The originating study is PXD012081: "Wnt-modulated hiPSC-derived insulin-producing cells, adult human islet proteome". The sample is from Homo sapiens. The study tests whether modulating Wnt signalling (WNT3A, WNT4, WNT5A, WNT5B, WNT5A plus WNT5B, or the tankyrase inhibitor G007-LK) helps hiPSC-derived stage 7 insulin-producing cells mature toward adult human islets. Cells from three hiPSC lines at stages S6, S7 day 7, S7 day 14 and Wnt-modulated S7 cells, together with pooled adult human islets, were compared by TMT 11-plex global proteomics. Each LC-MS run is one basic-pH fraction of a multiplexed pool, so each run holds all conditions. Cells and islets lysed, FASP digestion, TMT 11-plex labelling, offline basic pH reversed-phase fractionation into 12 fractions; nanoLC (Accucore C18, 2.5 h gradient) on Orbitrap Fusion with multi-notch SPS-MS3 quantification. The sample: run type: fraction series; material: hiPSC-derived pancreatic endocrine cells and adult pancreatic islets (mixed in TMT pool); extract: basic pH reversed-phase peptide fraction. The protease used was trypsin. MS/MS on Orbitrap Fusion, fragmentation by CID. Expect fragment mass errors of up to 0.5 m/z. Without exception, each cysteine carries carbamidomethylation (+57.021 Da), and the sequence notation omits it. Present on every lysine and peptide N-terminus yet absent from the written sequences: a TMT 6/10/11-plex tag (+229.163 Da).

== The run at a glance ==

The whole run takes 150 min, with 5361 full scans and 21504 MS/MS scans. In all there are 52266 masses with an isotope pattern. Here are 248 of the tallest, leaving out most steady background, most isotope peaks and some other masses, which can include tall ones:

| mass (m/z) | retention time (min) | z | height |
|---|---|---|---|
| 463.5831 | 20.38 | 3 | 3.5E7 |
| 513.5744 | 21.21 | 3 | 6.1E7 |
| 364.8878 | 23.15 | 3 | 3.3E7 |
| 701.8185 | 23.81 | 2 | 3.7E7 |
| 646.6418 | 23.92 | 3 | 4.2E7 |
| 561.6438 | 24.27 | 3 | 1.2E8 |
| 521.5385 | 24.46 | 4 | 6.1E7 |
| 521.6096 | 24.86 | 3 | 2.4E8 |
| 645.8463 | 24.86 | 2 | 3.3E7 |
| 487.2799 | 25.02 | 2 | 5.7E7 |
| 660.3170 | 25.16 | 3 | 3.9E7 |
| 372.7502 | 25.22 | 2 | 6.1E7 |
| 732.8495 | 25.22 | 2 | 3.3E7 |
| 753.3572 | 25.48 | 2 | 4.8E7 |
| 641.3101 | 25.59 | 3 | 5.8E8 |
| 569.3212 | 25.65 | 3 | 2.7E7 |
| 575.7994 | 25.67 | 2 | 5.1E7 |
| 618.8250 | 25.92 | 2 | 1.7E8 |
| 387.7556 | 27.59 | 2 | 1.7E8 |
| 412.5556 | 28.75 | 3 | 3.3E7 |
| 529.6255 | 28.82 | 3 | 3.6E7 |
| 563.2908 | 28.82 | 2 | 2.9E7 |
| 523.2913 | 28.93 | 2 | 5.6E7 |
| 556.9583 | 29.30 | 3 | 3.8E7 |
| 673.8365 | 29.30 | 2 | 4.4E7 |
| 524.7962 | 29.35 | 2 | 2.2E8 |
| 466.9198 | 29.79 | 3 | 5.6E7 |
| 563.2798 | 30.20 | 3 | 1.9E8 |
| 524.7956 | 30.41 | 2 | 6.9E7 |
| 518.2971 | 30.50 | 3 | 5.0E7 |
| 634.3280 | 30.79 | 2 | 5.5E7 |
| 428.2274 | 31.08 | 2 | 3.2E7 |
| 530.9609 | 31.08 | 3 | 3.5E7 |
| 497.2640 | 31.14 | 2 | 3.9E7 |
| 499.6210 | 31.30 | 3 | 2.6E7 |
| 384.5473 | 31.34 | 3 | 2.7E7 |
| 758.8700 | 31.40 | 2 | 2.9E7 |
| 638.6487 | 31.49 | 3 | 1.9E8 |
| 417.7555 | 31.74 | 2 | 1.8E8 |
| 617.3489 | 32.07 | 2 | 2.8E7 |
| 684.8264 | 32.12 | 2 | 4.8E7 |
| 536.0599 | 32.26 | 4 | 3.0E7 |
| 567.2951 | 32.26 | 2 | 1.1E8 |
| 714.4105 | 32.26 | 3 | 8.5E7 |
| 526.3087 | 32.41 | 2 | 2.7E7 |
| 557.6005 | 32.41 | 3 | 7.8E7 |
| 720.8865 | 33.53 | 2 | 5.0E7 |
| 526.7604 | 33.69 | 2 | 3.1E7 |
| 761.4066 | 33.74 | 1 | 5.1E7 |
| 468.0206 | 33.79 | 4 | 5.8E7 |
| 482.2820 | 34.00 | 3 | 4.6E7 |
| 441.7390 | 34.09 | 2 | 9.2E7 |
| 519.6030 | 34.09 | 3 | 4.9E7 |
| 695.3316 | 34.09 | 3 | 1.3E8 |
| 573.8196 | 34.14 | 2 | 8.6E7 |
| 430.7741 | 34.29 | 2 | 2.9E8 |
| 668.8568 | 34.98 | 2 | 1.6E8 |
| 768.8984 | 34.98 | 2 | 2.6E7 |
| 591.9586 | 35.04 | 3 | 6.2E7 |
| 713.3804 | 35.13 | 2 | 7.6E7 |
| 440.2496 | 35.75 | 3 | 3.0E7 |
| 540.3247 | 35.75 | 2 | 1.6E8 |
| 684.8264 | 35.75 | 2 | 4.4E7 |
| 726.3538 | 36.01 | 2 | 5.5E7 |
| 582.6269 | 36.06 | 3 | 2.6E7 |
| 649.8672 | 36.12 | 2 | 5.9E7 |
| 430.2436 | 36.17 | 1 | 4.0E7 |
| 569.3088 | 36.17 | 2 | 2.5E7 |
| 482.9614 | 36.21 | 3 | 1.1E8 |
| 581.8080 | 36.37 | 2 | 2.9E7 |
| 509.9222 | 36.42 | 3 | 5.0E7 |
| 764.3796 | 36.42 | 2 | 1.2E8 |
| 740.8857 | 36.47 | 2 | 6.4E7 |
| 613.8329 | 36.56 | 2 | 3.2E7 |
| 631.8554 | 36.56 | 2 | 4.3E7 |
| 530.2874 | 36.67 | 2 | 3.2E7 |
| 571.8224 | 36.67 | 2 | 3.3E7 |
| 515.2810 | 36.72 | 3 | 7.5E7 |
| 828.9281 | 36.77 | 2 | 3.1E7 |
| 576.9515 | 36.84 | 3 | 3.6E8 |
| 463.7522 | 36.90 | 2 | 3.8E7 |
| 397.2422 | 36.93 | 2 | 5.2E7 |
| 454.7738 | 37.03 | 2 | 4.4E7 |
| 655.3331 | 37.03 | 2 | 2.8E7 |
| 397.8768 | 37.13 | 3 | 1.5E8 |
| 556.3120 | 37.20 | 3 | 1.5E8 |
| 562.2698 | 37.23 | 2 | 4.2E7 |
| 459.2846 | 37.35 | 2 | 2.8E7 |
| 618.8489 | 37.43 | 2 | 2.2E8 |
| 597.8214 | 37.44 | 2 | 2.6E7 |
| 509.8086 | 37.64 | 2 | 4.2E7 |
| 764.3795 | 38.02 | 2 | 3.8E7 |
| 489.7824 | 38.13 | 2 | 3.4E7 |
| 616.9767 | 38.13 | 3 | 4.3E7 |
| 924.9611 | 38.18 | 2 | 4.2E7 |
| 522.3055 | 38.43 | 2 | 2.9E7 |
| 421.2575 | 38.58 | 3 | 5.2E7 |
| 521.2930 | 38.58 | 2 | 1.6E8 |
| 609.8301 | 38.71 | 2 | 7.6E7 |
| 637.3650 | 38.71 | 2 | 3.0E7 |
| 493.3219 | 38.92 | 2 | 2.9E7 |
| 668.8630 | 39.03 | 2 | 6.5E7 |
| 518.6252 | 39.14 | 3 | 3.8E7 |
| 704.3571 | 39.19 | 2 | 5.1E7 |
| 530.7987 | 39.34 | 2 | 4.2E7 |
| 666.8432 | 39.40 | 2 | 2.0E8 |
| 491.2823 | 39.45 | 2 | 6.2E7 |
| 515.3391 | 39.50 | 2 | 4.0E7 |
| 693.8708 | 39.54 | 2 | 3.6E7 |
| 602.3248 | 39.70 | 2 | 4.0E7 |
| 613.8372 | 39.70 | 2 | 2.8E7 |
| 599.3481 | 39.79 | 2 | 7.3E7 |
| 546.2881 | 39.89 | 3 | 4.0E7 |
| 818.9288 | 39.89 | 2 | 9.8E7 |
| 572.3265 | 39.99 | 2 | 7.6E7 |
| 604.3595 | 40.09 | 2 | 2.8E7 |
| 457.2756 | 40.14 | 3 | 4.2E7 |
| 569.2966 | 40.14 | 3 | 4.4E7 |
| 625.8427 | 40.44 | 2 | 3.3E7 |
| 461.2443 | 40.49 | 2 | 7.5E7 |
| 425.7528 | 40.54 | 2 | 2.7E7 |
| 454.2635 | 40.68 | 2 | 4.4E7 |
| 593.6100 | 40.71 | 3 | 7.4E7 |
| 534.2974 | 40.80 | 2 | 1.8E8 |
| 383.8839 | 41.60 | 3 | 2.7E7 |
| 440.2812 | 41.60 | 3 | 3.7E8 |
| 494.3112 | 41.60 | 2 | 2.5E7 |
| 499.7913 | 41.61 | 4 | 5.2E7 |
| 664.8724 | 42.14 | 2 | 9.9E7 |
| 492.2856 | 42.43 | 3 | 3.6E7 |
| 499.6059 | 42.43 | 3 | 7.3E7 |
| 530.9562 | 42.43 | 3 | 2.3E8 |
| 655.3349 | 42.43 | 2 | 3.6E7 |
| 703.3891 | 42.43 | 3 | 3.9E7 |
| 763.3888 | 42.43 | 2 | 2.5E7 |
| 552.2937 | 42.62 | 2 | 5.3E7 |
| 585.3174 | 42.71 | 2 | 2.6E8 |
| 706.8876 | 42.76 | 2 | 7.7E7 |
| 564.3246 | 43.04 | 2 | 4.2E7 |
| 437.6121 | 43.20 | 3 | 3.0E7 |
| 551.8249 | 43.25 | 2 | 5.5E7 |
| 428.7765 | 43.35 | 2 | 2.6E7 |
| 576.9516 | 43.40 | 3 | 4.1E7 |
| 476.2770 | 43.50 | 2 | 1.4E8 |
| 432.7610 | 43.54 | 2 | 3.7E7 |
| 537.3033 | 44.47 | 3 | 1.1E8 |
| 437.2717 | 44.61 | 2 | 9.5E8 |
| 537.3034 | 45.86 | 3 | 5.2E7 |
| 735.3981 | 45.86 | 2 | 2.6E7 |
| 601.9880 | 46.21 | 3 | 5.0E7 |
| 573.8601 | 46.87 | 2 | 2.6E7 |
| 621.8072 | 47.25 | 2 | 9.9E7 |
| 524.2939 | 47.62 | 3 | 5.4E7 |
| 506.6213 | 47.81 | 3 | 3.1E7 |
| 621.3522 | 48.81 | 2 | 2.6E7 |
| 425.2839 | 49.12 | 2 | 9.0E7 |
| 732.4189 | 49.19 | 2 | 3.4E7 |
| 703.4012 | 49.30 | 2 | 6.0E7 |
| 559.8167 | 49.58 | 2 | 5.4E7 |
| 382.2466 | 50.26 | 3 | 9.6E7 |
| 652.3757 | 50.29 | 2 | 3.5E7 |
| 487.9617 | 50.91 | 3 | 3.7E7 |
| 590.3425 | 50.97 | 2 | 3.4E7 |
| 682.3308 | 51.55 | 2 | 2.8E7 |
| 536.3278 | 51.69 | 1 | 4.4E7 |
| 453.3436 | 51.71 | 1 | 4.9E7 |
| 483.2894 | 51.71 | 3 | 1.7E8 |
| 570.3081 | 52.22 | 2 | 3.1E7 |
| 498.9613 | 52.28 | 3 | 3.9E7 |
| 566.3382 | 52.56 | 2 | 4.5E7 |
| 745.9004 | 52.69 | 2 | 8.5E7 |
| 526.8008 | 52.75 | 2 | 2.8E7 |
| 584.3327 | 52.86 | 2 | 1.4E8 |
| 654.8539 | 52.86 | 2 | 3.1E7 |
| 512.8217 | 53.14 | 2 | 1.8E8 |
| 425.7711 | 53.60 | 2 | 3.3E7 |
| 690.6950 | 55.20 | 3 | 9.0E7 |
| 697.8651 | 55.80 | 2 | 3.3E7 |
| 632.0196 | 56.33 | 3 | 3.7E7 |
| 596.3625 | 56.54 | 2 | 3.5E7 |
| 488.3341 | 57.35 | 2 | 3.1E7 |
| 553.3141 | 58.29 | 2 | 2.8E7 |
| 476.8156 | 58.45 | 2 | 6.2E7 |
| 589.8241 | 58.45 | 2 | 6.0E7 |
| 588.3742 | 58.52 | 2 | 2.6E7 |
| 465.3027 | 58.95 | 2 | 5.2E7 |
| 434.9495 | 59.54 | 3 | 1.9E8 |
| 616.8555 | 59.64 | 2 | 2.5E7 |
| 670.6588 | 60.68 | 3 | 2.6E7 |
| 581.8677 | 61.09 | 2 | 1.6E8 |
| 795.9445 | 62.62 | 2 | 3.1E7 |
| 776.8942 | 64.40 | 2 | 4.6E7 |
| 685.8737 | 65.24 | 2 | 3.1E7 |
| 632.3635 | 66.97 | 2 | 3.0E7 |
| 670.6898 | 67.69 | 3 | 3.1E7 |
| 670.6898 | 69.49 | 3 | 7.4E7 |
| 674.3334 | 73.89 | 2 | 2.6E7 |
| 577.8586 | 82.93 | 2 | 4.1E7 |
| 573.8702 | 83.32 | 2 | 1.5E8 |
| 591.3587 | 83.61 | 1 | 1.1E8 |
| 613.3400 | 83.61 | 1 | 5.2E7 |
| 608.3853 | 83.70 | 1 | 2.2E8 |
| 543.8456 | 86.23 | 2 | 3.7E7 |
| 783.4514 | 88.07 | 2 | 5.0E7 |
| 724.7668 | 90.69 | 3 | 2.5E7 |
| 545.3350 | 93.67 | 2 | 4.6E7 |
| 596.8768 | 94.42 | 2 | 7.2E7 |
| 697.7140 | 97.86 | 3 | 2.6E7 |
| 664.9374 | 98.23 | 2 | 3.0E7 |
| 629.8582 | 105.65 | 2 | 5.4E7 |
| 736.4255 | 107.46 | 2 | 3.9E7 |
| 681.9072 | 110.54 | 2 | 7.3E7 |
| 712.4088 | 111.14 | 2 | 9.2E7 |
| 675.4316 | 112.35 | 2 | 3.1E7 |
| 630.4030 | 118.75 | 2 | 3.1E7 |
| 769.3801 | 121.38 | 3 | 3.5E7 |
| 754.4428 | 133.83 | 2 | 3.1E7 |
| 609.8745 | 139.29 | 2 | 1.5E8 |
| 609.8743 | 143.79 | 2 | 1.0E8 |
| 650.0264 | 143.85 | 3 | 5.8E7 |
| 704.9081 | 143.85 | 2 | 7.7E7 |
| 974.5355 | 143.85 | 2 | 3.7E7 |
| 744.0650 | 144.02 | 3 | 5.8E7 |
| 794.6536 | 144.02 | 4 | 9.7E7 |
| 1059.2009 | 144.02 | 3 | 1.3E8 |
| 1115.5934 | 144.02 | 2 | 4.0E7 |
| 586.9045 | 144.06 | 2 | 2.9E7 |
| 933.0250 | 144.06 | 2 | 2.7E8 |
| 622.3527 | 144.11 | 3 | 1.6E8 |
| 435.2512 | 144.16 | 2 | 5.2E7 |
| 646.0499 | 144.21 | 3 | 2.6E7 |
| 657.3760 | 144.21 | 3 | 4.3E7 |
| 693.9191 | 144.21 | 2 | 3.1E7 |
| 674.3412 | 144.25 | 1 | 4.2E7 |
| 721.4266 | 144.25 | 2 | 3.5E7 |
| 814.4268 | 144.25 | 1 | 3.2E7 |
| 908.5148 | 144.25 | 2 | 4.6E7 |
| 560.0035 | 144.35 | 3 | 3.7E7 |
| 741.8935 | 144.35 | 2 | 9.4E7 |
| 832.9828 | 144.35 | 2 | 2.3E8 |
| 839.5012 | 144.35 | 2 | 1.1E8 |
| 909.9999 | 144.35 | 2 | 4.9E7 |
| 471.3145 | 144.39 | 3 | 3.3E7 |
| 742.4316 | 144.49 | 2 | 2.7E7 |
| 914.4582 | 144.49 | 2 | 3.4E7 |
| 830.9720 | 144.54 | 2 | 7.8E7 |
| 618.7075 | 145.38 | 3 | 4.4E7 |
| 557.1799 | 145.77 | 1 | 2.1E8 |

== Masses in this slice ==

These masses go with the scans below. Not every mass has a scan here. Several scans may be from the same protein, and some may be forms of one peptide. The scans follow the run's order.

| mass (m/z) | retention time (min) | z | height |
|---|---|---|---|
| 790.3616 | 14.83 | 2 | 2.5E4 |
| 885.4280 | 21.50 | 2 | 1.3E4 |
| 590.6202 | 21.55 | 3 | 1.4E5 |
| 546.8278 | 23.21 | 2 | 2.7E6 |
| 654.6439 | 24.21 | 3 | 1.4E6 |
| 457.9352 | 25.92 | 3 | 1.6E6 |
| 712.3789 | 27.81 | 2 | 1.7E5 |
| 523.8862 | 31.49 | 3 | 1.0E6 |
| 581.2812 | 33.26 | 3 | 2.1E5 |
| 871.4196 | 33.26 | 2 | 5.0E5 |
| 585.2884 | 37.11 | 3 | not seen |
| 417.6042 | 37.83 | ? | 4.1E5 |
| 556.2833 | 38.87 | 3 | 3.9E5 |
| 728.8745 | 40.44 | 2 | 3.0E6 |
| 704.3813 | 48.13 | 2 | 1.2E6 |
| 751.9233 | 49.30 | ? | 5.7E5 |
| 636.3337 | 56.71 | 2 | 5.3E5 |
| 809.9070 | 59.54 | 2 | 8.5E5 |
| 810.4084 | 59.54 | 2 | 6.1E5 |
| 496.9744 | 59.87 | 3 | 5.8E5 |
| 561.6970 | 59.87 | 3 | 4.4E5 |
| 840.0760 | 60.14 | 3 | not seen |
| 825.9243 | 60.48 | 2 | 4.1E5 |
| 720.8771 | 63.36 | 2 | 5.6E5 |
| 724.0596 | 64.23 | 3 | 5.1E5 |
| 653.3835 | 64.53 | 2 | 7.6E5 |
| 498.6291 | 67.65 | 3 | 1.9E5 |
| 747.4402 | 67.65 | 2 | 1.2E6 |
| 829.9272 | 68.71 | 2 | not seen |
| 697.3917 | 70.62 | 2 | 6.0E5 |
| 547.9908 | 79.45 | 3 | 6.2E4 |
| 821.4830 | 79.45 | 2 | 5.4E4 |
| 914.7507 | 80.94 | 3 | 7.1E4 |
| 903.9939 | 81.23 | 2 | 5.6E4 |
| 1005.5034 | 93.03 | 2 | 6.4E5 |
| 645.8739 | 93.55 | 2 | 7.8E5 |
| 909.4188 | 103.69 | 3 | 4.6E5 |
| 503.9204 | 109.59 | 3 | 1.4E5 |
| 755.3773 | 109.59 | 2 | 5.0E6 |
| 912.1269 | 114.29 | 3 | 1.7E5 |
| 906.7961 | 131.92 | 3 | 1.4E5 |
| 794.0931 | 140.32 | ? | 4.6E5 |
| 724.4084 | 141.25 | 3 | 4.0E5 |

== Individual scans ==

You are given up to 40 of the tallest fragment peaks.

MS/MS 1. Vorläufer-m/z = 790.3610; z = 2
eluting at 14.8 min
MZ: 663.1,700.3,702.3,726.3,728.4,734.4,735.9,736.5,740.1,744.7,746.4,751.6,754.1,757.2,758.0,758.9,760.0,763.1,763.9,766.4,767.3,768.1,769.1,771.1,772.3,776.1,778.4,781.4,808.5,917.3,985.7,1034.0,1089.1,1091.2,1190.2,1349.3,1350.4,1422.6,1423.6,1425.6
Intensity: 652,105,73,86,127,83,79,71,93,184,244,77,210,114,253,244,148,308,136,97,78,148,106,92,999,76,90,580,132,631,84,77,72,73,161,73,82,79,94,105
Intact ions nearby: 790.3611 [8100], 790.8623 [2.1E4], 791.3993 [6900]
Candidate: CTGDCGPGGVQSR (very high)
Protein: Thrombospondin type-1 domain-containing protein 7B (THSD7B, Q9C0I4)
Ion assignments: b_4 at 663.1, y_7 at 700.3, y_8 at 757.2, p-H2O(2+) at 781.4, y_9 at 917.3, b_8 at 1034.0, b_9 at 1091.2, b_10 or y_12 at 1190.2

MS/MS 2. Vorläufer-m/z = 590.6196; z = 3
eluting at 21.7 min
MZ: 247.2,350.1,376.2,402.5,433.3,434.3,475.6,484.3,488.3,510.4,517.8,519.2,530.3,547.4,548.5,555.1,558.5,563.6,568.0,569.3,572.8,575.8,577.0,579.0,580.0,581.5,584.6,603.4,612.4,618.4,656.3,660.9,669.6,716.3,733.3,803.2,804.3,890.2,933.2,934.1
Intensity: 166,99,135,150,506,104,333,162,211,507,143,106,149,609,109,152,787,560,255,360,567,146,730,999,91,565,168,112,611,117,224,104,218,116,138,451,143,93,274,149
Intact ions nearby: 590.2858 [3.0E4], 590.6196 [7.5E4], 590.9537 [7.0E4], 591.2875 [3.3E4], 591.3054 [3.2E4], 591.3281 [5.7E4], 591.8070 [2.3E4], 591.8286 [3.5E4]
Candidate: EEPAM(ox)SM(ox)DANGK (very high)
Protein: Coatomer subunit beta' (COPB2, P35606)
Ion assignments: y_1 at 376.2, y_2 at 433.3, y_2 isotope at 434.3, y_7(2+) at 484.3, b_2 at 488.3, b_7-H2O(2+) at 510.4, b_7(2+) at 519.2, y_3-NH3 at 530.3, y_3 at 547.4, y_3 isotope at 548.5, b_8-H2O(2+) at 568.0, b_8(2+) at 577.0, b_9-H2O(2+) at 603.4, b_9(2+) at 612.4, y_4 at 618.4, b_4 at 656.3, b_10(2+) at 669.6, y_5 at 733.3

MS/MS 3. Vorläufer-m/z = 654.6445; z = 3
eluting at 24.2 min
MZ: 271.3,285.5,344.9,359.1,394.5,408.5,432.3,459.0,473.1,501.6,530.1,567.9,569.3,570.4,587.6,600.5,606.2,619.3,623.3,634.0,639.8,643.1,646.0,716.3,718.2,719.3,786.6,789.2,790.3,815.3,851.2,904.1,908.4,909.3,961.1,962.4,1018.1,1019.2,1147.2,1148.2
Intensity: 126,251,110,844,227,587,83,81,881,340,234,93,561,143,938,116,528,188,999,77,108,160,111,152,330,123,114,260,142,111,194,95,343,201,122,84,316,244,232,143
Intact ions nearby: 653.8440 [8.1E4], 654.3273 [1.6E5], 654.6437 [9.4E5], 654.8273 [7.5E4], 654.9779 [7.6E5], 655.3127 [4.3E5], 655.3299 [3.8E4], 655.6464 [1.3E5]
Candidate: TTHFVEGGDAGNREDQ (very high)
Protein: Large ribosomal subunit protein uL30 (RPL7, P18124)
Ion assignments: b_3(2+) at 285.5, b_4(2+) at 359.1, b_5(2+) at 408.5, b_2 at 432.3, b_6(2+) at 473.1, b_7(2+) at 501.6, y_4-NH3 or b_8(2+) at 530.1, b_14(3+) at 567.9, b_3 at 569.3, b_3 isotope at 570.4, b_9(2+) at 587.6, b_15(3+) at 606.2, b_10(2+) at 623.3, y_5-H2O at 643.1, b_4 at 716.3, y_6 at 718.2, y_6 isotope at 719.3, b_13(2+) at 786.6, y_7 at 789.2, y_7 isotope at 790.3, b_5 at 815.3, b_14(2+) at 851.2, y_8 at 904.1, b_15(2+) at 908.4, y_9 at 961.1, y_10 at 1018.1, y_10 isotope at 1019.2, y_11 at 1147.2, y_11 isotope at 1148.2

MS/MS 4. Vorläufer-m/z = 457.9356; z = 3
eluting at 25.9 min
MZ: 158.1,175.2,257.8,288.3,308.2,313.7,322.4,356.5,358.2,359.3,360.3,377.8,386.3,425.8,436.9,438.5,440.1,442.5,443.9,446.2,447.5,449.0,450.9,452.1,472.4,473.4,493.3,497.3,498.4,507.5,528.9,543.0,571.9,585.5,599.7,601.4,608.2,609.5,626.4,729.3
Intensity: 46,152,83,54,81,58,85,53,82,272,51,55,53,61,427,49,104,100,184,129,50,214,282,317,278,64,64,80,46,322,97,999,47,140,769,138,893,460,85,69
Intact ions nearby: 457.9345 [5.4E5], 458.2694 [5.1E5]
Candidate: QREQEIALR (very high)
Protein: GRB10-interacting GYF protein 2 (GIGYF2, Q6Y7W6)
Ion assignments: y_1-NH3 at 158.1, y_1 at 175.2, b_2(2+) at 257.8, y_2 at 288.3, b_3(2+) at 322.4, b_1 at 358.2, y_3 at 359.3, y_3 isotope at 360.3, b_4(2+) at 386.3, b_5(2+) at 450.9, p-H2O(3+) at 452.1, y_4 at 472.4, y_4 isotope at 473.4, b_2-NH3 at 497.3, b_6(2+) at 507.5, b_7(2+) at 543.0, b_8(2+) at 599.7, y_5 at 601.4, b_3-NH3 at 626.4

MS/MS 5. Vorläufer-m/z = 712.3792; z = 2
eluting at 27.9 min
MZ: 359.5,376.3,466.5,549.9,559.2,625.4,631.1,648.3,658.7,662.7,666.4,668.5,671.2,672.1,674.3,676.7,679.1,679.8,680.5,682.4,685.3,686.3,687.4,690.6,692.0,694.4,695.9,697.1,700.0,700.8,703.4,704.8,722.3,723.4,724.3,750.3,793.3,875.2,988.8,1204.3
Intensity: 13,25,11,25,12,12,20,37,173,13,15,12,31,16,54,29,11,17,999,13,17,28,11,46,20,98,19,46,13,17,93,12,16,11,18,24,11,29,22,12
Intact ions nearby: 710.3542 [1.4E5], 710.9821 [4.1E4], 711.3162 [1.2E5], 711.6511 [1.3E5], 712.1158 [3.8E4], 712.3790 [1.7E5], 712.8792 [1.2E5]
Candidate: EAEDM(ox)VQK (high)
Protein: Mitotic spindle assembly checkpoint protein MAD1 (MAD1L1, Q9Y6D9)
Ion assignments: y_1 at 376.3, b_4 at 674.3, p-H2O(2+) at 703.4, y_4 at 750.3

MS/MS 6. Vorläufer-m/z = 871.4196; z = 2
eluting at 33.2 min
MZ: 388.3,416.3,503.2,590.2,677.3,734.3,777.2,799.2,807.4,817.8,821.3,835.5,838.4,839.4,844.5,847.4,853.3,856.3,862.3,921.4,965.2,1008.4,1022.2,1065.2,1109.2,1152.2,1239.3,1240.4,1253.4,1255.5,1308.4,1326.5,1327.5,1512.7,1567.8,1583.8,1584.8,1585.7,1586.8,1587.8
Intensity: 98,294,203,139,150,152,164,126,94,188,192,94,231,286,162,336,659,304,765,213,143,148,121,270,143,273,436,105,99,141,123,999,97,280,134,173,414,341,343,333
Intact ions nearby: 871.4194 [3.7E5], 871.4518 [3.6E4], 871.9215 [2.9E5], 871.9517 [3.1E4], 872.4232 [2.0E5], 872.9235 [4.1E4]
Candidate: WSSSGSGSGSGSGSLGR (very high)
Protein: Palmitoyltransferase ZDHHC18 (ZDHHC18, Q9NUE0)
Ion assignments: a_1 at 388.3, b_1 at 416.3, b_2 at 503.2, b_3 at 590.2, b_4 at 677.3, b_5 at 734.3, y_9 at 777.2, b_6 at 821.3, p-H2O(2+) at 862.3, y_11 at 921.4, b_8 at 965.2, y_12 at 1008.4, b_9 at 1022.2, y_13 at 1065.2, b_10 at 1109.2, y_14 at 1152.2, y_15 at 1239.3, y_15 isotope at 1240.4, b_12 at 1253.4, y_16-H2O at 1308.4, y_16 at 1326.5, y_16 isotope at 1327.5, b_16 at 1567.8

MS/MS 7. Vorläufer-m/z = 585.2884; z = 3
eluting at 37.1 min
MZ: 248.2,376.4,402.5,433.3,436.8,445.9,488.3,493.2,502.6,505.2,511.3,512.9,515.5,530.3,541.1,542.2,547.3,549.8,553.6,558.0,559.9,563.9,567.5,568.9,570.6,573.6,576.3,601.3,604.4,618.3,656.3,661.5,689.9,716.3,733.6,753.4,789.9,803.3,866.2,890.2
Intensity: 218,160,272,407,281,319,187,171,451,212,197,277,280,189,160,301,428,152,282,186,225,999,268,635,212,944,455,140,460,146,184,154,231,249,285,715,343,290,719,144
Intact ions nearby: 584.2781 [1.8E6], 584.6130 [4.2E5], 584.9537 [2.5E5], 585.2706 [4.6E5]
Compared with scan 2, the neutral mass is about 15.99 Da lighter. Recurring here: that scan's b_2, b_4, y_1, y_2, y_3, y_4 and y_5. Shifted by that mass, divided by the ion's charge: that scan's b_7(2+) to 511.3, b_8(2+) to 568.9, b_9(2+) to 604.4, b_10(2+) to 661.5.
Candidate: EEPAM(ox)SMDANGK (very high)
Protein: Coatomer subunit beta' (COPB2, P35606)
Ion assignments: y_1 at 376.4, y_2 at 433.3, b_6-H2O(2+) at 436.8, b_6(2+) at 445.9, b_2 at 488.3, b_7-H2O(2+) at 502.6, b_7(2+) at 511.3, y_3-NH3 at 530.3, y_3 at 547.3, y_8(2+) at 549.8, b_8-H2O(2+) at 559.9, b_8(2+) at 568.9, y_4-NH3 at 601.3, b_9(2+) at 604.4, y_4 at 618.3, b_4 at 656.3, b_10(2+) at 661.5, y_5-NH3 at 716.3, y_5 at 733.6, b_5 at 803.3

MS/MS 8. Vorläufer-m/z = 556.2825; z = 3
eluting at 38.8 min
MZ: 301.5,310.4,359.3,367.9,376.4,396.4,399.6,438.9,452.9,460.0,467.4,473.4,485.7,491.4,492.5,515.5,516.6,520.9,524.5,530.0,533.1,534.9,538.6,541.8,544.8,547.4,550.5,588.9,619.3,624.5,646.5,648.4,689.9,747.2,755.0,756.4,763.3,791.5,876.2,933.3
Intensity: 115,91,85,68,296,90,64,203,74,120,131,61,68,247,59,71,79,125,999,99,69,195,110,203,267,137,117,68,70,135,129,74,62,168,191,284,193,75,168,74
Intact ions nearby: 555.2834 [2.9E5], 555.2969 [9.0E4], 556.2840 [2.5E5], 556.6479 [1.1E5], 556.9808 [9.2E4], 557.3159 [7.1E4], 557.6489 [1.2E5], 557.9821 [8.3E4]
Candidate: AM(ox)AEDLGDQDK (very high)
Protein: RNA polymerase-associated protein RTF1 homolog (RTF1, Q92541)
Ion assignments: y_3(2+) at 310.4, y_1-NH3 at 359.3, y_4(2+) at 367.9, y_1 at 376.4, y_5(2+) at 396.4, b_6(2+) at 438.9, y_6(2+) at 452.9, b_7(2+) at 467.4, y_2-H2O at 473.4, y_2 at 491.4, y_2 isotope at 492.5, b_8(2+) at 524.5, p-H2O(3+) at 550.5, b_9(2+) at 588.9, y_3 at 619.3, b_10(2+) at 646.5, b_4 at 648.4, b_5 at 763.3, y_5 at 791.5

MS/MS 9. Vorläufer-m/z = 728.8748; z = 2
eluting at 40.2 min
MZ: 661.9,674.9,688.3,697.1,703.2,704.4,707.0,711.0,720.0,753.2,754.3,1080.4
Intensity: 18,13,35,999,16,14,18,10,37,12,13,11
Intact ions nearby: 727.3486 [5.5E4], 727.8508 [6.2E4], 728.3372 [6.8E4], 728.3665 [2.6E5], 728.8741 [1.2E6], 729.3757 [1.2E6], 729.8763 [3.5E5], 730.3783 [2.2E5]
Candidate: M(ox)FLNNTTTNR (low)
Protein: Transcription factor AP-2-beta (TFAP2B, Q92481), if the peptide is right
Ion assignments: y_6-H2O at 688.3, p-H2O(2+) at 720.0

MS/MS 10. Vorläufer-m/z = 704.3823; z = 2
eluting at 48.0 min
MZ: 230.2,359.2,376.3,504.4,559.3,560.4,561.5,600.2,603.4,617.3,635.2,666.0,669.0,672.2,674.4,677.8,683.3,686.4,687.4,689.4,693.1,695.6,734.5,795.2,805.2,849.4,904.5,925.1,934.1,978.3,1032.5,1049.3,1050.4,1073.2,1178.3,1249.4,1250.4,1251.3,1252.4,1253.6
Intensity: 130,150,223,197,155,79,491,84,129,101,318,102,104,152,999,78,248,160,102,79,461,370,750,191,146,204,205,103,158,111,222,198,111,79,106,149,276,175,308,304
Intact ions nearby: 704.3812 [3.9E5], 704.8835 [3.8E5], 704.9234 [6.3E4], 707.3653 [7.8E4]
Compared with scan 5, the neutral mass is about 15.99 Da lighter. Shared peaks include that scan's b_4 and y_1. Shifted by that mass: that scan's y_4 to 734.5.
Candidate: EAEDMVQK (very high)
Protein: Mitotic spindle assembly checkpoint protein MAD1 (MAD1L1, Q9Y6D9)
Ion assignments: b_1 at 359.2, y_1 at 376.3, y_2 at 504.4, b_3 at 559.3, y_3 at 603.4, b_4 at 674.4, p-H2O(2+) at 695.6, y_4 at 734.5, y_5 at 849.4, b_6 at 904.5, b_7 at 1032.5

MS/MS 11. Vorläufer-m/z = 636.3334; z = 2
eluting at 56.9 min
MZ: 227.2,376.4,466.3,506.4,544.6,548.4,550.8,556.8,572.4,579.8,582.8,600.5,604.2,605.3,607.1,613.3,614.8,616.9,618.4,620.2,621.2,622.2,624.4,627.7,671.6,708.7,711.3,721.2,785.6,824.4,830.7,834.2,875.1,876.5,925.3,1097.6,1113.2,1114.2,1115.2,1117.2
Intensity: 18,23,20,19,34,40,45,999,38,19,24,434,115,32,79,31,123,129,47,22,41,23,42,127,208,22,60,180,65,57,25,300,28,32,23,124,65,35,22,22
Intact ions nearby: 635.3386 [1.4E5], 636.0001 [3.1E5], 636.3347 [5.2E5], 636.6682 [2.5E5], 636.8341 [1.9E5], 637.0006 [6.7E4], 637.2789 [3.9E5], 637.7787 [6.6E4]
Candidate: GNFYITGDR (high)
Protein: Acyl-coenzyme A synthetase ACSM3, mitochondrial (ACSM3, Q53FZ2)
Ion assignments: b_3 at 548.4, b_4 at 711.3, b_5 at 824.4, b_8 at 1097.6

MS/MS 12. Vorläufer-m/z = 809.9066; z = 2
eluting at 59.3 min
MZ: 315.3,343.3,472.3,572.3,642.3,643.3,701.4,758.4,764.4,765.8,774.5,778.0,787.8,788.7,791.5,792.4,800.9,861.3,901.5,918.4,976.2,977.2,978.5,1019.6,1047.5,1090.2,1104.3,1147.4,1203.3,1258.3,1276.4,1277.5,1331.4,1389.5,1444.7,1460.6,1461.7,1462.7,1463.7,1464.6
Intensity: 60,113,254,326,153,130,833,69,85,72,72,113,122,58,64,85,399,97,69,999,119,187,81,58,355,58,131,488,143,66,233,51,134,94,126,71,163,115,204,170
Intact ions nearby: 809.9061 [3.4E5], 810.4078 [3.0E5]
Candidate: LEGGDCGEGVQIR (very high)
Protein: Thrombospondin type-1 domain-containing protein 7B (THSD7B, Q9C0I4)
Ion assignments: a_1 at 315.3, b_1 at 343.3, b_2 at 472.3, y_5 at 572.3, y_6 at 701.4, y_7 at 758.4, p-H2O(2+) at 800.9, b_6 at 861.3, y_8-NH3 at 901.5, y_8 at 918.4, a_8 at 1019.6, b_8 at 1047.5, b_9 at 1104.3, y_11 at 1147.4, y_12 at 1276.4, y_12 isotope at 1277.5, b_11 at 1331.4, b_12 at 1444.7

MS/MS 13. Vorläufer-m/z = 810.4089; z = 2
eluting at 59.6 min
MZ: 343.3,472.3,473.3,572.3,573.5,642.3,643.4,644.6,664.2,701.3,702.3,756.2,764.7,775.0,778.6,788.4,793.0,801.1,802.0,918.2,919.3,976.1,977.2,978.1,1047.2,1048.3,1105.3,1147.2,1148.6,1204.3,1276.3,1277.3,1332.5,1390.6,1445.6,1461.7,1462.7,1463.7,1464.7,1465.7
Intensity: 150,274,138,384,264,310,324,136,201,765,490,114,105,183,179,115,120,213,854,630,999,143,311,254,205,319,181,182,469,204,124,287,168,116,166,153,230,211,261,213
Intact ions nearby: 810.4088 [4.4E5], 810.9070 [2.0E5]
Candidate: LEGGDCGEGVQ(deam)IR (low); or LEGGDCGEGVQIR isolated at M+1 (very low)
Protein: Thrombospondin type-1 domain-containing protein 7B (THSD7B, Q9C0I4), if the peptide is right
Ion assignments for the first candidate: b_1 at 343.3, b_2 at 472.3, b_5 at 701.3, b_7 at 918.2, y_8 at 919.3, b_8 at 1047.2, y_11 at 1148.6, y_12 at 1277.3, b_11 at 1332.5, b_12 at 1445.6

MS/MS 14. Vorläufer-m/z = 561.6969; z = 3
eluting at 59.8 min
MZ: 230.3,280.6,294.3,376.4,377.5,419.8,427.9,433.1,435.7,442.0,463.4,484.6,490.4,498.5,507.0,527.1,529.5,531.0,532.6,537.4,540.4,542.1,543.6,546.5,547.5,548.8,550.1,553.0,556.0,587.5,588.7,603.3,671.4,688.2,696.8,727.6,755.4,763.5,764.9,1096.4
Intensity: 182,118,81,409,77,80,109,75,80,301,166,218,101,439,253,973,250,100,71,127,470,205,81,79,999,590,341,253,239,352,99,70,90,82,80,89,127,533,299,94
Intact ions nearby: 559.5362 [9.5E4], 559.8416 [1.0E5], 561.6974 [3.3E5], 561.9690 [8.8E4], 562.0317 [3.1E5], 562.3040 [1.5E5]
Candidate: KPPTLQPSK (very high)
Protein: BRD4-interacting chromatin-remodeling complex-associated protein (BICRA, Q9NZM4)
Ion assignments: b_1(2+) at 294.3, y_1 at 376.4, y_1 isotope at 377.5, b_4-H2O(2+) at 433.1, b_4(2+) at 442.0, y_2 at 463.4, b_5(2+) at 498.5, y_8(2+) at 548.8, p-H2O(3+) at 556.0, b_1 at 587.5, b_3-H2O at 763.5

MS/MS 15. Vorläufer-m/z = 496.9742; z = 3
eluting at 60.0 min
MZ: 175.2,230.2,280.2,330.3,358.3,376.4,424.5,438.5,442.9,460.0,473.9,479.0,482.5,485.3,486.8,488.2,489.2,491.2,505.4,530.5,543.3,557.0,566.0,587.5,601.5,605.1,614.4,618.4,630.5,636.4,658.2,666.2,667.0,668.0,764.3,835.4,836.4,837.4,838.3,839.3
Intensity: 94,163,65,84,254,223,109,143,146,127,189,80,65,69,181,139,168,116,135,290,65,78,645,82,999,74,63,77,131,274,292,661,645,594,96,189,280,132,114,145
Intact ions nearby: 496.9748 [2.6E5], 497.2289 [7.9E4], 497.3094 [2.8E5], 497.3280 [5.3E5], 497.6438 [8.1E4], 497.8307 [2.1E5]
Candidate: KQCALAALR (very high)
Protein: 6-phosphofructo-2-kinase/fructose-2,6-bisphosphatase 4 (PFKFB4, Q16877) (or a close relative)
Ion assignments: y_1 at 175.2, b_2(2+) at 358.3, b_3(2+) at 438.5, b_4(2+) at 473.9, p-H2O(3+) at 491.2, b_5(2+) at 530.5, y_5 at 543.3, b_6-H2O(2+) at 557.0, b_6(2+) at 566.0, b_1 at 587.5, b_7(2+) at 601.5, y_6 at 614.4, b_8(2+) at 658.2

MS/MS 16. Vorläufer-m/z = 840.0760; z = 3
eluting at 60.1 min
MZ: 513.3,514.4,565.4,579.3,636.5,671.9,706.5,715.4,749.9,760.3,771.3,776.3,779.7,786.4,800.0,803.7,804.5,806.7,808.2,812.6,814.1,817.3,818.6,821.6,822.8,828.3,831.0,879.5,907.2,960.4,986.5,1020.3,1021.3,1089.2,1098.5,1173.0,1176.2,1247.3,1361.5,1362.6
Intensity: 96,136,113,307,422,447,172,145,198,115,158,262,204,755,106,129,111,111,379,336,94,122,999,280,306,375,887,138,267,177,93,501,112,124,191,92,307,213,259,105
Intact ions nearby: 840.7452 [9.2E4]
Candidate: NGSYQGALHNASEEATEQNIR (very high)
Protein: Ral GTPase-activating protein subunit alpha-1 (RALGAPA1, Q6GYQ0)
Ion assignments: b_9(2+) at 579.3, b_10(2+) at 636.5, b_11(2+) at 671.9, b_12(2+) at 715.4, y_13(2+) at 749.9, y_6 at 760.3, b_13(2+) at 779.7, y_14(2+) at 806.7, y_7-NH3 at 814.1, y_7 at 831.0, b_7 at 907.2, y_8 at 960.4, b_8 at 1020.3, b_8 isotope at 1021.3, y_9 at 1089.2, b_20(2+) at 1173.0, y_10 at 1176.2, y_11 at 1247.3, y_12 at 1361.5, y_12 isotope at 1362.6

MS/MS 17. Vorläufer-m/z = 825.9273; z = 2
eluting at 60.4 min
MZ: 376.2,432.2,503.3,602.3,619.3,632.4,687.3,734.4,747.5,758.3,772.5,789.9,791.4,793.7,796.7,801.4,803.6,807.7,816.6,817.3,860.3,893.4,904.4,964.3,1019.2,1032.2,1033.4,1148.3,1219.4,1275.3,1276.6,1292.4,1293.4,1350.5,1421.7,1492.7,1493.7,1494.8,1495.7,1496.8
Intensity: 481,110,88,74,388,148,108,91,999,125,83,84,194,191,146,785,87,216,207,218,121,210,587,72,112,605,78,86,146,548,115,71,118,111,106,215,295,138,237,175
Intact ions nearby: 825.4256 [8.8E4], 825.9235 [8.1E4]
Compared with scan 8, this peptide measures about 15.99 Da lighter. Recurring here: that scan's y_1, y_3 and y_5. Shifted by that mass: that scan's b_4 to 632.4, b_5 to 747.5.
Candidate: AMAEDLGDQDK (very high)
Protein: RNA polymerase-associated protein RTF1 homolog (RTF1, Q92541)
Ion assignments: y_1 at 376.2, b_2 at 432.2, b_3 at 503.3, y_3-NH3 at 602.3, y_3 at 619.3, b_4 at 632.4, y_4 at 734.4, b_5 at 747.5, y_5 at 791.4, p-H2O(2+) at 816.6, b_6 at 860.3, y_6 at 904.4, y_7 at 1019.2, b_8 at 1032.2, y_8 at 1148.3, y_9 at 1219.4, b_10 at 1275.3, y_10 at 1350.5

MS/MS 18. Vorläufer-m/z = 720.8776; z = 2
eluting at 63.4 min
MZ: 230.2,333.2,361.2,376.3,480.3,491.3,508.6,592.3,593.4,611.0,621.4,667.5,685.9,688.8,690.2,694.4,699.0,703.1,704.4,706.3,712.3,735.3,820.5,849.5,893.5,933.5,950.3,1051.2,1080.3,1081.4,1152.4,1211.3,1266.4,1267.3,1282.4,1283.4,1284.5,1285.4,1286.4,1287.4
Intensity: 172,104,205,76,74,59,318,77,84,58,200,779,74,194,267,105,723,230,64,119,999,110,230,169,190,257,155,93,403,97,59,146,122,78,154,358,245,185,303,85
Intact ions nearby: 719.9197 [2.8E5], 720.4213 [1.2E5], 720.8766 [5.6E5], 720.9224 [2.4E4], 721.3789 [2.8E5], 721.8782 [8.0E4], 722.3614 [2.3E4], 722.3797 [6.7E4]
Candidate: MFLNNTTTNR (very high)
Protein: Transcription factor AP-2-beta (TFAP2B, Q92481)
Ion assignments: a_1 at 333.2, b_1 at 361.2, a_2 at 480.3, y_4 at 491.3, b_2 at 508.6, y_5 at 592.3, a_3 at 593.4, b_3 at 621.4, y_6 at 706.3, p-H2O(2+) at 712.3, b_4 at 735.3, y_7 at 820.5, b_5 at 849.5, y_8 at 933.5, b_6 at 950.3, y_9 at 1080.3, y_9 isotope at 1081.4, b_8 at 1152.4

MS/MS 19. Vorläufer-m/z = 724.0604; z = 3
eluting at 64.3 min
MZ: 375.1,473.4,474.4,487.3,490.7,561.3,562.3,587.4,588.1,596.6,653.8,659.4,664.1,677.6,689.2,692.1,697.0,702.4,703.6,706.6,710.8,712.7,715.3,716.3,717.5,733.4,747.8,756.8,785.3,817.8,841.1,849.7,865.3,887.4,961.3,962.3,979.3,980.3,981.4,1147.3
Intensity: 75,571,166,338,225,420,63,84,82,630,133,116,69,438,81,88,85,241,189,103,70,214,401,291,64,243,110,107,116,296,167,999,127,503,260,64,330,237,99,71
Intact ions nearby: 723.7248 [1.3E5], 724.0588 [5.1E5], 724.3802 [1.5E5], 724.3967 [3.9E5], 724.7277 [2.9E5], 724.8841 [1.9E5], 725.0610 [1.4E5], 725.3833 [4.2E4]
Candidate: VHVNSVNPNYTGGEPK (very high)
Protein: Homeobox protein Hox-D4 (HOXD4, P09016)
Ion assignments: y_2 at 473.4, y_2 isotope at 474.4, y_7(2+) or b_7(2+) at 490.7, y_9(2+) at 596.6, y_10(2+) at 653.8, y_4 at 659.4, b_10(2+) at 677.6, b_12(2+) at 756.8, b_13(2+) at 785.3, b_14(2+) at 849.7, b_6 at 865.3, b_7 at 979.3

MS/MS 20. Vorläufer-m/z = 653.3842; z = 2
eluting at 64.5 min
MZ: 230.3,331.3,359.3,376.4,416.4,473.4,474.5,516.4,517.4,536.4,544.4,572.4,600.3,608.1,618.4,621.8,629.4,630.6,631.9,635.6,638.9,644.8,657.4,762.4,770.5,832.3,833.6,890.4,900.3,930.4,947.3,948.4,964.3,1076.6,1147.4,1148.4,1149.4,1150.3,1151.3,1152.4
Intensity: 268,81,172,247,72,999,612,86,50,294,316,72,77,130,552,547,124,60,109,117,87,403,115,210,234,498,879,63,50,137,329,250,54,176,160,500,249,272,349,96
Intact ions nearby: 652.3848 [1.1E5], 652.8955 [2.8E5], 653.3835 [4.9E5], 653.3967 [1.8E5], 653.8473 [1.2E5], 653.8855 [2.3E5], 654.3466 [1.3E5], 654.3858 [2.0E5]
Candidate: EGQLLCK (very high)
Protein: LIM homeobox transcription factor 1-alpha (LMX1A, Q8TE12) (or a close relative)
Ion assignments: a_1 at 331.3, b_1 at 359.3, y_1 at 376.4, b_2 at 416.4, a_3 at 516.4, y_2 at 536.4, b_3 at 544.4, a_4 at 629.4, p-H2O(2+) at 644.8, b_4 at 657.4, y_4 at 762.4, b_5 at 770.5, y_5 at 890.4, b_6 at 930.4, y_6 at 947.3, y_6 isotope at 948.4

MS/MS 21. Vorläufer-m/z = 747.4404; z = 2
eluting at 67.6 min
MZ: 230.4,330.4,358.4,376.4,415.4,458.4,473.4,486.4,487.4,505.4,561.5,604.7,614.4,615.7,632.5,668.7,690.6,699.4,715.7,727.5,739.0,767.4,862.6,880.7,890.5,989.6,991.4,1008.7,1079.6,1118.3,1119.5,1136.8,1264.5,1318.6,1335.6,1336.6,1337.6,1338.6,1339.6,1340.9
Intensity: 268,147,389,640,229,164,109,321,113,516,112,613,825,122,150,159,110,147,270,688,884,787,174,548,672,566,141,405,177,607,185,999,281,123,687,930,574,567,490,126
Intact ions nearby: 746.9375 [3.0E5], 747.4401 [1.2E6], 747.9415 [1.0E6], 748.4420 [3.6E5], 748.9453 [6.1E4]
Candidate: QGAQLYVEK (very high)
Protein: Ubiquitin carboxyl-terminal hydrolase 24 (USP24, Q9UPU5)
Ion assignments: a_1 at 330.4, b_1 at 358.4, y_1 at 376.4, b_2 at 415.4, a_3 at 458.4, b_3 at 486.4, y_2 at 505.4, b_4 at 614.4, b_5 at 727.5, y_4 at 767.4, a_6 or y_5-H2O at 862.6, y_5 at 880.7, b_6 at 890.5, b_7 at 989.6, y_6 at 1008.7, y_7 at 1079.6, y_8 at 1136.8

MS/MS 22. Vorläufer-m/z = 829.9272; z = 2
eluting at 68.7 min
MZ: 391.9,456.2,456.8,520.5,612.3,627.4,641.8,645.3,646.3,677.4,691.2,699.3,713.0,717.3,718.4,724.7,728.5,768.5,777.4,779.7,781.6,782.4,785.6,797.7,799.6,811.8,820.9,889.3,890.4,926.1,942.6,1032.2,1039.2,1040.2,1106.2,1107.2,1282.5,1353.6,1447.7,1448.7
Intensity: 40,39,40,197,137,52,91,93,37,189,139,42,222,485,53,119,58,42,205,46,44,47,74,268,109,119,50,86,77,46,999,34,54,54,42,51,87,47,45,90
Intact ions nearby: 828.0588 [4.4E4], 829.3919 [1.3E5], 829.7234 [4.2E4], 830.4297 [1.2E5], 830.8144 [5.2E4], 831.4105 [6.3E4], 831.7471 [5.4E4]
Candidate: TGPAATTLPDGAAAES (high)
Protein: Protein disulfide-isomerase (P4HB, P07237)
Ion assignments: b_5 at 627.4, y_8-H2O at 699.3, y_8 at 717.3, y_8 isotope at 718.4, b_6 at 728.5, p-H2O(2+) at 820.9, b_8 at 942.6, b_13 at 1353.6

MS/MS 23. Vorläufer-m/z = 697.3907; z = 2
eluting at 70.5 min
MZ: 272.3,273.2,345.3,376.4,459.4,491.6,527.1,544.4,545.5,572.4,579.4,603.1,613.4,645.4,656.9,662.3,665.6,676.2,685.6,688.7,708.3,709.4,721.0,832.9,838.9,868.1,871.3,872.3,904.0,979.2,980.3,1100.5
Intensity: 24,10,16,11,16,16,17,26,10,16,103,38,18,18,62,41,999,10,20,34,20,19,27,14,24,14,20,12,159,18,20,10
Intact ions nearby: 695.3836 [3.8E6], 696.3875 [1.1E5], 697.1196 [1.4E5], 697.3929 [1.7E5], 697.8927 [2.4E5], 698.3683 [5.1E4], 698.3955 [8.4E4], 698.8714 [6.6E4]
Candidate: DLNLGEM(ox)K (high)
Protein: Programmed cell death protein 4 (PDCD4, Q53EL6)
Ion assignments: y_1 at 376.4, a_3 at 544.4, b_4 at 685.6, p-H2O(2+) at 688.7, b_6 at 871.3, b_6 isotope at 872.3

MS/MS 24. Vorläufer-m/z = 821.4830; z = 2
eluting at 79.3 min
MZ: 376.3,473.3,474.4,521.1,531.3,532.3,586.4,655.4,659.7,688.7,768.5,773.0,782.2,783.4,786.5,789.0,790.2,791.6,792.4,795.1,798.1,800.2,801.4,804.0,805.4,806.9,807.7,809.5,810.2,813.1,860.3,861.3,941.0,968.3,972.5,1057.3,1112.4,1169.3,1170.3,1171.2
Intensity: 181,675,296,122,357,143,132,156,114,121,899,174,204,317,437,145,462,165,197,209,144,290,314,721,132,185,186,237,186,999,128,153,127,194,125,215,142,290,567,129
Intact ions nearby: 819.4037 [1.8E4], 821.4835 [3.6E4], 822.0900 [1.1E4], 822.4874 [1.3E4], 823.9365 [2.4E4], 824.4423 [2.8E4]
Candidate: VSDQNSPVLPK (very high)
Protein: Ubiquitin carboxyl-terminal hydrolase 24 (USP24, Q9UPU5)
Ion assignments: y_1 at 376.3, y_2 at 473.3, b_3 at 531.3, b_3 isotope at 532.3, y_3 at 586.4, y_5 at 782.2, b_6 at 860.3, b_9 at 1169.3

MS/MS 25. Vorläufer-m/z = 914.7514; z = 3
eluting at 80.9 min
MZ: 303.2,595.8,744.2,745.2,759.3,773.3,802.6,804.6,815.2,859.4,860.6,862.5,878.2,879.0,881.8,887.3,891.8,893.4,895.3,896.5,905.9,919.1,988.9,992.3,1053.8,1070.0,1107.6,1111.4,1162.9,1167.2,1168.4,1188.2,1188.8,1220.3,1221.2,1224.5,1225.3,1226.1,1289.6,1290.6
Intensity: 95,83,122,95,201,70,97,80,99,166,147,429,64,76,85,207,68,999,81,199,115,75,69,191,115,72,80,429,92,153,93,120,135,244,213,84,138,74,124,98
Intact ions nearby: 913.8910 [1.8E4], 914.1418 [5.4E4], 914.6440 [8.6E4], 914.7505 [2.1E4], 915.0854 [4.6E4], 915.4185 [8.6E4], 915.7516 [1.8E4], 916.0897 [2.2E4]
Candidate: GRPYGYPAVCEEDLM(ox)PEDDQR (high)
Protein: Putative RNA-binding protein 15B (RBM15B, Q8NDT2)
Ion assignments: y_2 at 303.2, b_9(2+) at 595.8, y_6 at 759.3, b_13(2+) at 862.5, b_14(2+) at 919.1, b_15(2+) or y_16(2+) at 992.3, b_18(2+) at 1162.9

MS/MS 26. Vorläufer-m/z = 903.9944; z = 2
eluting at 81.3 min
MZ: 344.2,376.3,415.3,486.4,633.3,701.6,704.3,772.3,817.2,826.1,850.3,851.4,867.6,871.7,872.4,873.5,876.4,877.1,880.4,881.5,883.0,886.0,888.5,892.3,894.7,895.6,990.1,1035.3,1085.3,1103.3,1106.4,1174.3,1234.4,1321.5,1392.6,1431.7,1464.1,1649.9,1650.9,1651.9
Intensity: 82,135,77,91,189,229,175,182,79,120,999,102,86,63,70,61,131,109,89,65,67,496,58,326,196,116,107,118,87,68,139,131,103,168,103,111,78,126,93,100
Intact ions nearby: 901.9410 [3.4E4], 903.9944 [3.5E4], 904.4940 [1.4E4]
Candidate: NAASGAAMSLAGAEK (very high)
Protein: Amino acid transporter heavy chain SLC3A2 (SLC3A2, P08195)
Ion assignments: b_1 at 344.2, y_1 at 376.3, b_2 at 415.3, b_3 at 486.4, y_4 at 633.3, y_5 at 704.3, b_7 at 772.3, y_6 at 817.2, p-H2O(2+) at 894.7, b_9 at 990.1, y_8 at 1035.3, b_10-H2O at 1085.3, b_10 at 1103.3, y_9 at 1106.4, b_11 at 1174.3, y_11 at 1234.4, y_12 at 1321.5, y_13 at 1392.6, b_14 at 1431.7

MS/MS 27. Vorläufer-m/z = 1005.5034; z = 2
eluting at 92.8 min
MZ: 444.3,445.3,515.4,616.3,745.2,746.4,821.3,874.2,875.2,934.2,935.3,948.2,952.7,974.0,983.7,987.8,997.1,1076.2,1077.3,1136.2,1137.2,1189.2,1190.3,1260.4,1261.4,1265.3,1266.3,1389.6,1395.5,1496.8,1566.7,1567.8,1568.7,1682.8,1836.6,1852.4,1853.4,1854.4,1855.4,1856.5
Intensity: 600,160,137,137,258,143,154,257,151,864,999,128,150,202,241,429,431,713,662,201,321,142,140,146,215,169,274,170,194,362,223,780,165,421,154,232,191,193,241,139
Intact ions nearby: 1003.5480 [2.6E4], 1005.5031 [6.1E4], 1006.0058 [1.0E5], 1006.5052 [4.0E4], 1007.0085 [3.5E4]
Candidate: VDATEESDLAQQYGVR (very high)
Protein: Protein disulfide-isomerase (P4HB, P07237)
Ion assignments: b_2 at 444.3, b_2 isotope at 445.3, b_4 at 616.3, b_5 at 745.2, b_5 isotope at 746.4, y_7 at 821.3, b_6 at 874.2, b_6 isotope at 875.2, y_8 at 934.2, b_8 at 1076.2, y_10 at 1136.2, b_9 at 1189.2, b_10 at 1260.4, y_11 at 1265.3, y_14 at 1566.7

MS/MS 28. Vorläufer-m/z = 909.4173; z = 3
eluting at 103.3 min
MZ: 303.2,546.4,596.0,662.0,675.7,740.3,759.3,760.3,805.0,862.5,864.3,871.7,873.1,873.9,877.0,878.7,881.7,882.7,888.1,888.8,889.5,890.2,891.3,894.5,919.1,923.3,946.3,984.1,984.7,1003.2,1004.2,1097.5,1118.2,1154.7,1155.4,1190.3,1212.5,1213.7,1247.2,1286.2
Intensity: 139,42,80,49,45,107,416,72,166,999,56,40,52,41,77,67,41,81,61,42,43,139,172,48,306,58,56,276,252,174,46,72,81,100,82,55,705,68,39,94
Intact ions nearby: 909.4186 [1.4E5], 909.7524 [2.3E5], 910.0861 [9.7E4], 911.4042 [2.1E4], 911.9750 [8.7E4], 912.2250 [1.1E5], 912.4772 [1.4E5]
Relative to scan 25, this peptide measures about 16.00 Da lighter. Recurring here: that scan's b_9(2+), b_13(2+), b_14(2+), y_2 and y_6. Moved by the same mass, divided by the ion's charge: scan 25's b_18(2+) to 1154.7.
Candidate: GRPYGYPAVCEEDLMPEDDQR (very high)
Protein: Putative RNA-binding protein 15B (RBM15B, Q8NDT2)
Ion assignments: y_2 at 303.2, b_8(2+) at 546.4, b_9(2+) at 596.0, y_5 at 662.0, b_10(2+) at 675.7, b_11(2+) at 740.3, y_6 at 759.3, b_12(2+) at 805.0, b_13(2+) at 862.5, y_7 at 890.2, b_14(2+) at 919.1, b_6 at 923.3, b_15(2+) at 984.7, y_8 at 1003.2, y_8 isotope at 1004.2, b_17(2+) at 1097.5, y_9 at 1118.2, b_18(2+) at 1154.7, b_9 at 1190.3, b_19(2+) at 1212.5, y_10 at 1247.2

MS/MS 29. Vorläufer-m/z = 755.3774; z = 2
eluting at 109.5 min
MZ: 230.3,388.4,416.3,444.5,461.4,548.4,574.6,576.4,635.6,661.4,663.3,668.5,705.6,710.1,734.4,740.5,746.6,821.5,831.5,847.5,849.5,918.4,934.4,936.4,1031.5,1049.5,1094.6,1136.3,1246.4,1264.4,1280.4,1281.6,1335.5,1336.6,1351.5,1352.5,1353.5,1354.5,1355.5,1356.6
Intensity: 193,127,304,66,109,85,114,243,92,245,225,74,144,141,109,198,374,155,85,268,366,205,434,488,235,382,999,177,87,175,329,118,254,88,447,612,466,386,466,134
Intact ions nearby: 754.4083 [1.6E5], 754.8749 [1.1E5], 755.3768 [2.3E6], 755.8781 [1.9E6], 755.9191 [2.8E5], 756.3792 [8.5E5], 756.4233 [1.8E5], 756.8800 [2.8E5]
Candidate: WCSWSLSQAR (very high)
Protein: Amino acid transporter heavy chain SLC3A2 (SLC3A2, P08195)
Ion assignments: a_1 at 388.4, b_1 at 416.3, y_4-NH3 at 444.5, y_4 at 461.4, a_2 at 548.4, b_2 at 576.4, y_6 at 661.4, b_3 at 663.3, b_9(2+) at 668.5, p-H2O(2+) at 746.6, a_4 at 821.5, b_4-H2O at 831.5, y_7 at 847.5, b_4 at 849.5, b_5-H2O at 918.4, y_8 at 934.4, b_5 at 936.4, b_6-H2O at 1031.5, b_6 at 1049.5, y_9 at 1094.6, b_8 at 1264.4, b_9 at 1335.5, b_9 isotope at 1336.6

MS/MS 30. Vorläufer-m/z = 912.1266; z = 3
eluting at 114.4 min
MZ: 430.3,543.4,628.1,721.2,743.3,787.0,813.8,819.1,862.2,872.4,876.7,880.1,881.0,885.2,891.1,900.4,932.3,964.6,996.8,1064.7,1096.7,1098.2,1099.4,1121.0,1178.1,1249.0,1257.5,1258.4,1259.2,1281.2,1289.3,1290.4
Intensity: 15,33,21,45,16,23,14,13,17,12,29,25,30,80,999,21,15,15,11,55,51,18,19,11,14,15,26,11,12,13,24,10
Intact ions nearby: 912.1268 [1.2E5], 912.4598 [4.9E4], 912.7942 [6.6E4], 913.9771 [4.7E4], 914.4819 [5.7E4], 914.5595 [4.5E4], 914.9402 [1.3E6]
Candidate: SLLPNYTM(ox)EGERPEEGVAGGLNR (high)
Protein: Ribosome quality control complex subunit TCF25 (TCF25, Q9BQ70)
Ion assignments: b_3 at 543.4, y_12(2+) at 628.1, y_14(2+) at 721.2, y_20(2+) at 1096.7

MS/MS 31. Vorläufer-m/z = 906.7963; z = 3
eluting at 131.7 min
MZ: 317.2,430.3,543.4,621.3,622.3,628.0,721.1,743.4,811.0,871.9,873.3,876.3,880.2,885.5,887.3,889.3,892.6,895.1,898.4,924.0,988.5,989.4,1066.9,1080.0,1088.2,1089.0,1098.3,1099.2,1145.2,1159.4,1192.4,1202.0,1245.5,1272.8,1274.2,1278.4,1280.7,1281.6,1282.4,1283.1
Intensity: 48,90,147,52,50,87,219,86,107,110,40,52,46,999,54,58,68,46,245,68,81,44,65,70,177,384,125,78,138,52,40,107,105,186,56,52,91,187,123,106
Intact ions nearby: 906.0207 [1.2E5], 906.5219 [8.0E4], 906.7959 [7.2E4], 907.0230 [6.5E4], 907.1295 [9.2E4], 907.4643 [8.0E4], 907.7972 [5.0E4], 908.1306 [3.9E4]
Relative to scan 30, the neutral mass is about 15.99 Da lighter. The peaks in common include that scan's b_3, y_12(2+) and y_14(2+). Shifted by that mass, divided by the ion's charge: that scan's y_20(2+) to 1089.0.
Candidate: SLLPNYTMEGERPEEGVAGGLNR (very high)
Protein: Ribosome quality control complex subunit TCF25 (TCF25, Q9BQ70)
Ion assignments: b_1 at 317.2, b_2 at 430.3, b_3 at 543.4, y_12(2+) at 628.0, y_14(2+) at 721.1, y_8 at 743.4, b_12(2+) at 811.0, y_17-H2O(2+) at 892.6, b_14(2+) at 924.0, b_15(2+) at 988.5, b_17(2+) at 1066.9, y_20(2+) at 1089.0, y_21(2+) at 1145.2, b_20(2+) at 1159.4, y_22(2+) at 1202.0, b_22(2+) at 1272.8

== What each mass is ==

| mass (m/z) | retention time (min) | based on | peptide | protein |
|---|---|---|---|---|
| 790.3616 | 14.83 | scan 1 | CTGDCGPGGVQSR | THSD7B |
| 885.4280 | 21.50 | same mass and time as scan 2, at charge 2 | EEPAM(ox)SM(ox)DANGK | COPB2 |
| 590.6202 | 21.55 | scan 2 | EEPAM(ox)SM(ox)DANGK | COPB2 |
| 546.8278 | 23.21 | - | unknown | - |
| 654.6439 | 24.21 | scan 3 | TTHFVEGGDAGNREDQ | RPL7 |
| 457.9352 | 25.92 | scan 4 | QREQEIALR | GIGYF2 |
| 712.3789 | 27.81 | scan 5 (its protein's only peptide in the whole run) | EAEDM(ox)VQK | MAD1L1 (rests on one peptide) |
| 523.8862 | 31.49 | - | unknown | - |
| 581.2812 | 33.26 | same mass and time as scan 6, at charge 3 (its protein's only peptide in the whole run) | WSSSGSGSGSGSGSLGR | ZDHHC18 (rests on one peptide) |
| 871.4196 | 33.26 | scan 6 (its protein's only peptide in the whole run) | WSSSGSGSGSGSGSLGR | ZDHHC18 (rests on one peptide) |
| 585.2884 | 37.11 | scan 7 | EEPAM(ox)SMDANGK | COPB2 |
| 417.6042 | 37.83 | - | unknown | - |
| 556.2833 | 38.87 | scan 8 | AM(ox)AEDLGDQDK | RTF1 |
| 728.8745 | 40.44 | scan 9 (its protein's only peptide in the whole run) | M(ox)FLNNTTTNR (uncertain) | TFAP2B, if the peptide is right (rests on one peptide) |
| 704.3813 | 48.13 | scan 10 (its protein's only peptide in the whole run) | EAEDMVQK | MAD1L1 (rests on one peptide) |
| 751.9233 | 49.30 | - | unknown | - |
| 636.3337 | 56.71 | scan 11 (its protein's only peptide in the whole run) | GNFYITGDR | ACSM3 (rests on one peptide) |
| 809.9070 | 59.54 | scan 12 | LEGGDCGEGVQIR | THSD7B |
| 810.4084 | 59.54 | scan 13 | LEGGDCGEGVQ(deam)IR (only a guess) | THSD7B, if the peptide is right |
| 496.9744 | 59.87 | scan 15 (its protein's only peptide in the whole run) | KQCALAALR | PFKFB4 (or a close relative) (rests on one peptide) |
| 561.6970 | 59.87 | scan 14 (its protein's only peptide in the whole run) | KPPTLQPSK | BICRA (rests on one peptide) |
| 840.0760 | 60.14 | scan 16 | NGSYQGALHNASEEATEQNIR | RALGAPA1 |
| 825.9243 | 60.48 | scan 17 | AMAEDLGDQDK | RTF1 |
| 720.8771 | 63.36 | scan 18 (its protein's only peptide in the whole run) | MFLNNTTTNR | TFAP2B (rests on one peptide) |
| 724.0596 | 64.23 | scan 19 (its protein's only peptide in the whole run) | VHVNSVNPNYTGGEPK | HOXD4 (rests on one peptide) |
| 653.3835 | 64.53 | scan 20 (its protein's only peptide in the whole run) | EGQLLCK | LMX1A (or a close relative) (rests on one peptide) |
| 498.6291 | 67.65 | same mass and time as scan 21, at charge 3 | QGAQLYVEK | USP24 |
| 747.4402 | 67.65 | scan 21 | QGAQLYVEK | USP24 |
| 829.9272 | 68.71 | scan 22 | TGPAATTLPDGAAAES | P4HB |
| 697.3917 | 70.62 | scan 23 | DLNLGEM(ox)K | PDCD4 |
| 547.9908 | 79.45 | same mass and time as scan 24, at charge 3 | VSDQNSPVLPK | USP24 |
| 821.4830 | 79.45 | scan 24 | VSDQNSPVLPK | USP24 |
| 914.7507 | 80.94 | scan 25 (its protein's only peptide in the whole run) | GRPYGYPAVCEEDLM(ox)PEDDQR | RBM15B (rests on one peptide) |
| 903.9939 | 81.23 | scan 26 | NAASGAAMSLAGAEK | SLC3A2 |
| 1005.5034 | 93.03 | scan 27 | VDATEESDLAQQYGVR | P4HB |
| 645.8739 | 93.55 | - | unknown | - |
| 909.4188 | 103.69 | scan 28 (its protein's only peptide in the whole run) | GRPYGYPAVCEEDLMPEDDQR | RBM15B (rests on one peptide) |
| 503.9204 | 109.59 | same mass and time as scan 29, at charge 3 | WCSWSLSQAR | SLC3A2 |
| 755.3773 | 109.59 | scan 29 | WCSWSLSQAR | SLC3A2 |
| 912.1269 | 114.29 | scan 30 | SLLPNYTM(ox)EGERPEEGVAGGLNR | TCF25 |
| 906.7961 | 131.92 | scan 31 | SLLPNYTMEGERPEEGVAGGLNR | TCF25 |
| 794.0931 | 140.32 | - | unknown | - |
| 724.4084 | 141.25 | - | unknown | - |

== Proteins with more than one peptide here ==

- Scans 1 and 12: 2 peptides of Thrombospondin type-1 domain-containing protein 7B (THSD7B, Q9C0I4). These scans cover residues 52-64 and 1314-1326 of its 1606 residues. Scan 13 may belong here too.
- Scans 21 and 24: 2 peptides of Ubiquitin carboxyl-terminal hydrolase 24 (USP24, Q9UPU5). These scans cover residues 809-817 and 2042-2052 of its 2620 residues.
- Scans 22 and 27: 2 peptides of Protein disulfide-isomerase (P4HB, P07237). These scans cover residues 82-97 and 133-148 of its 508 residues.
- Scans 26 and 29: 2 peptides of Amino acid transporter heavy chain SLC3A2 (SLC3A2, P08195). These scans cover residues 126-140 and 430-439 of its 630 residues.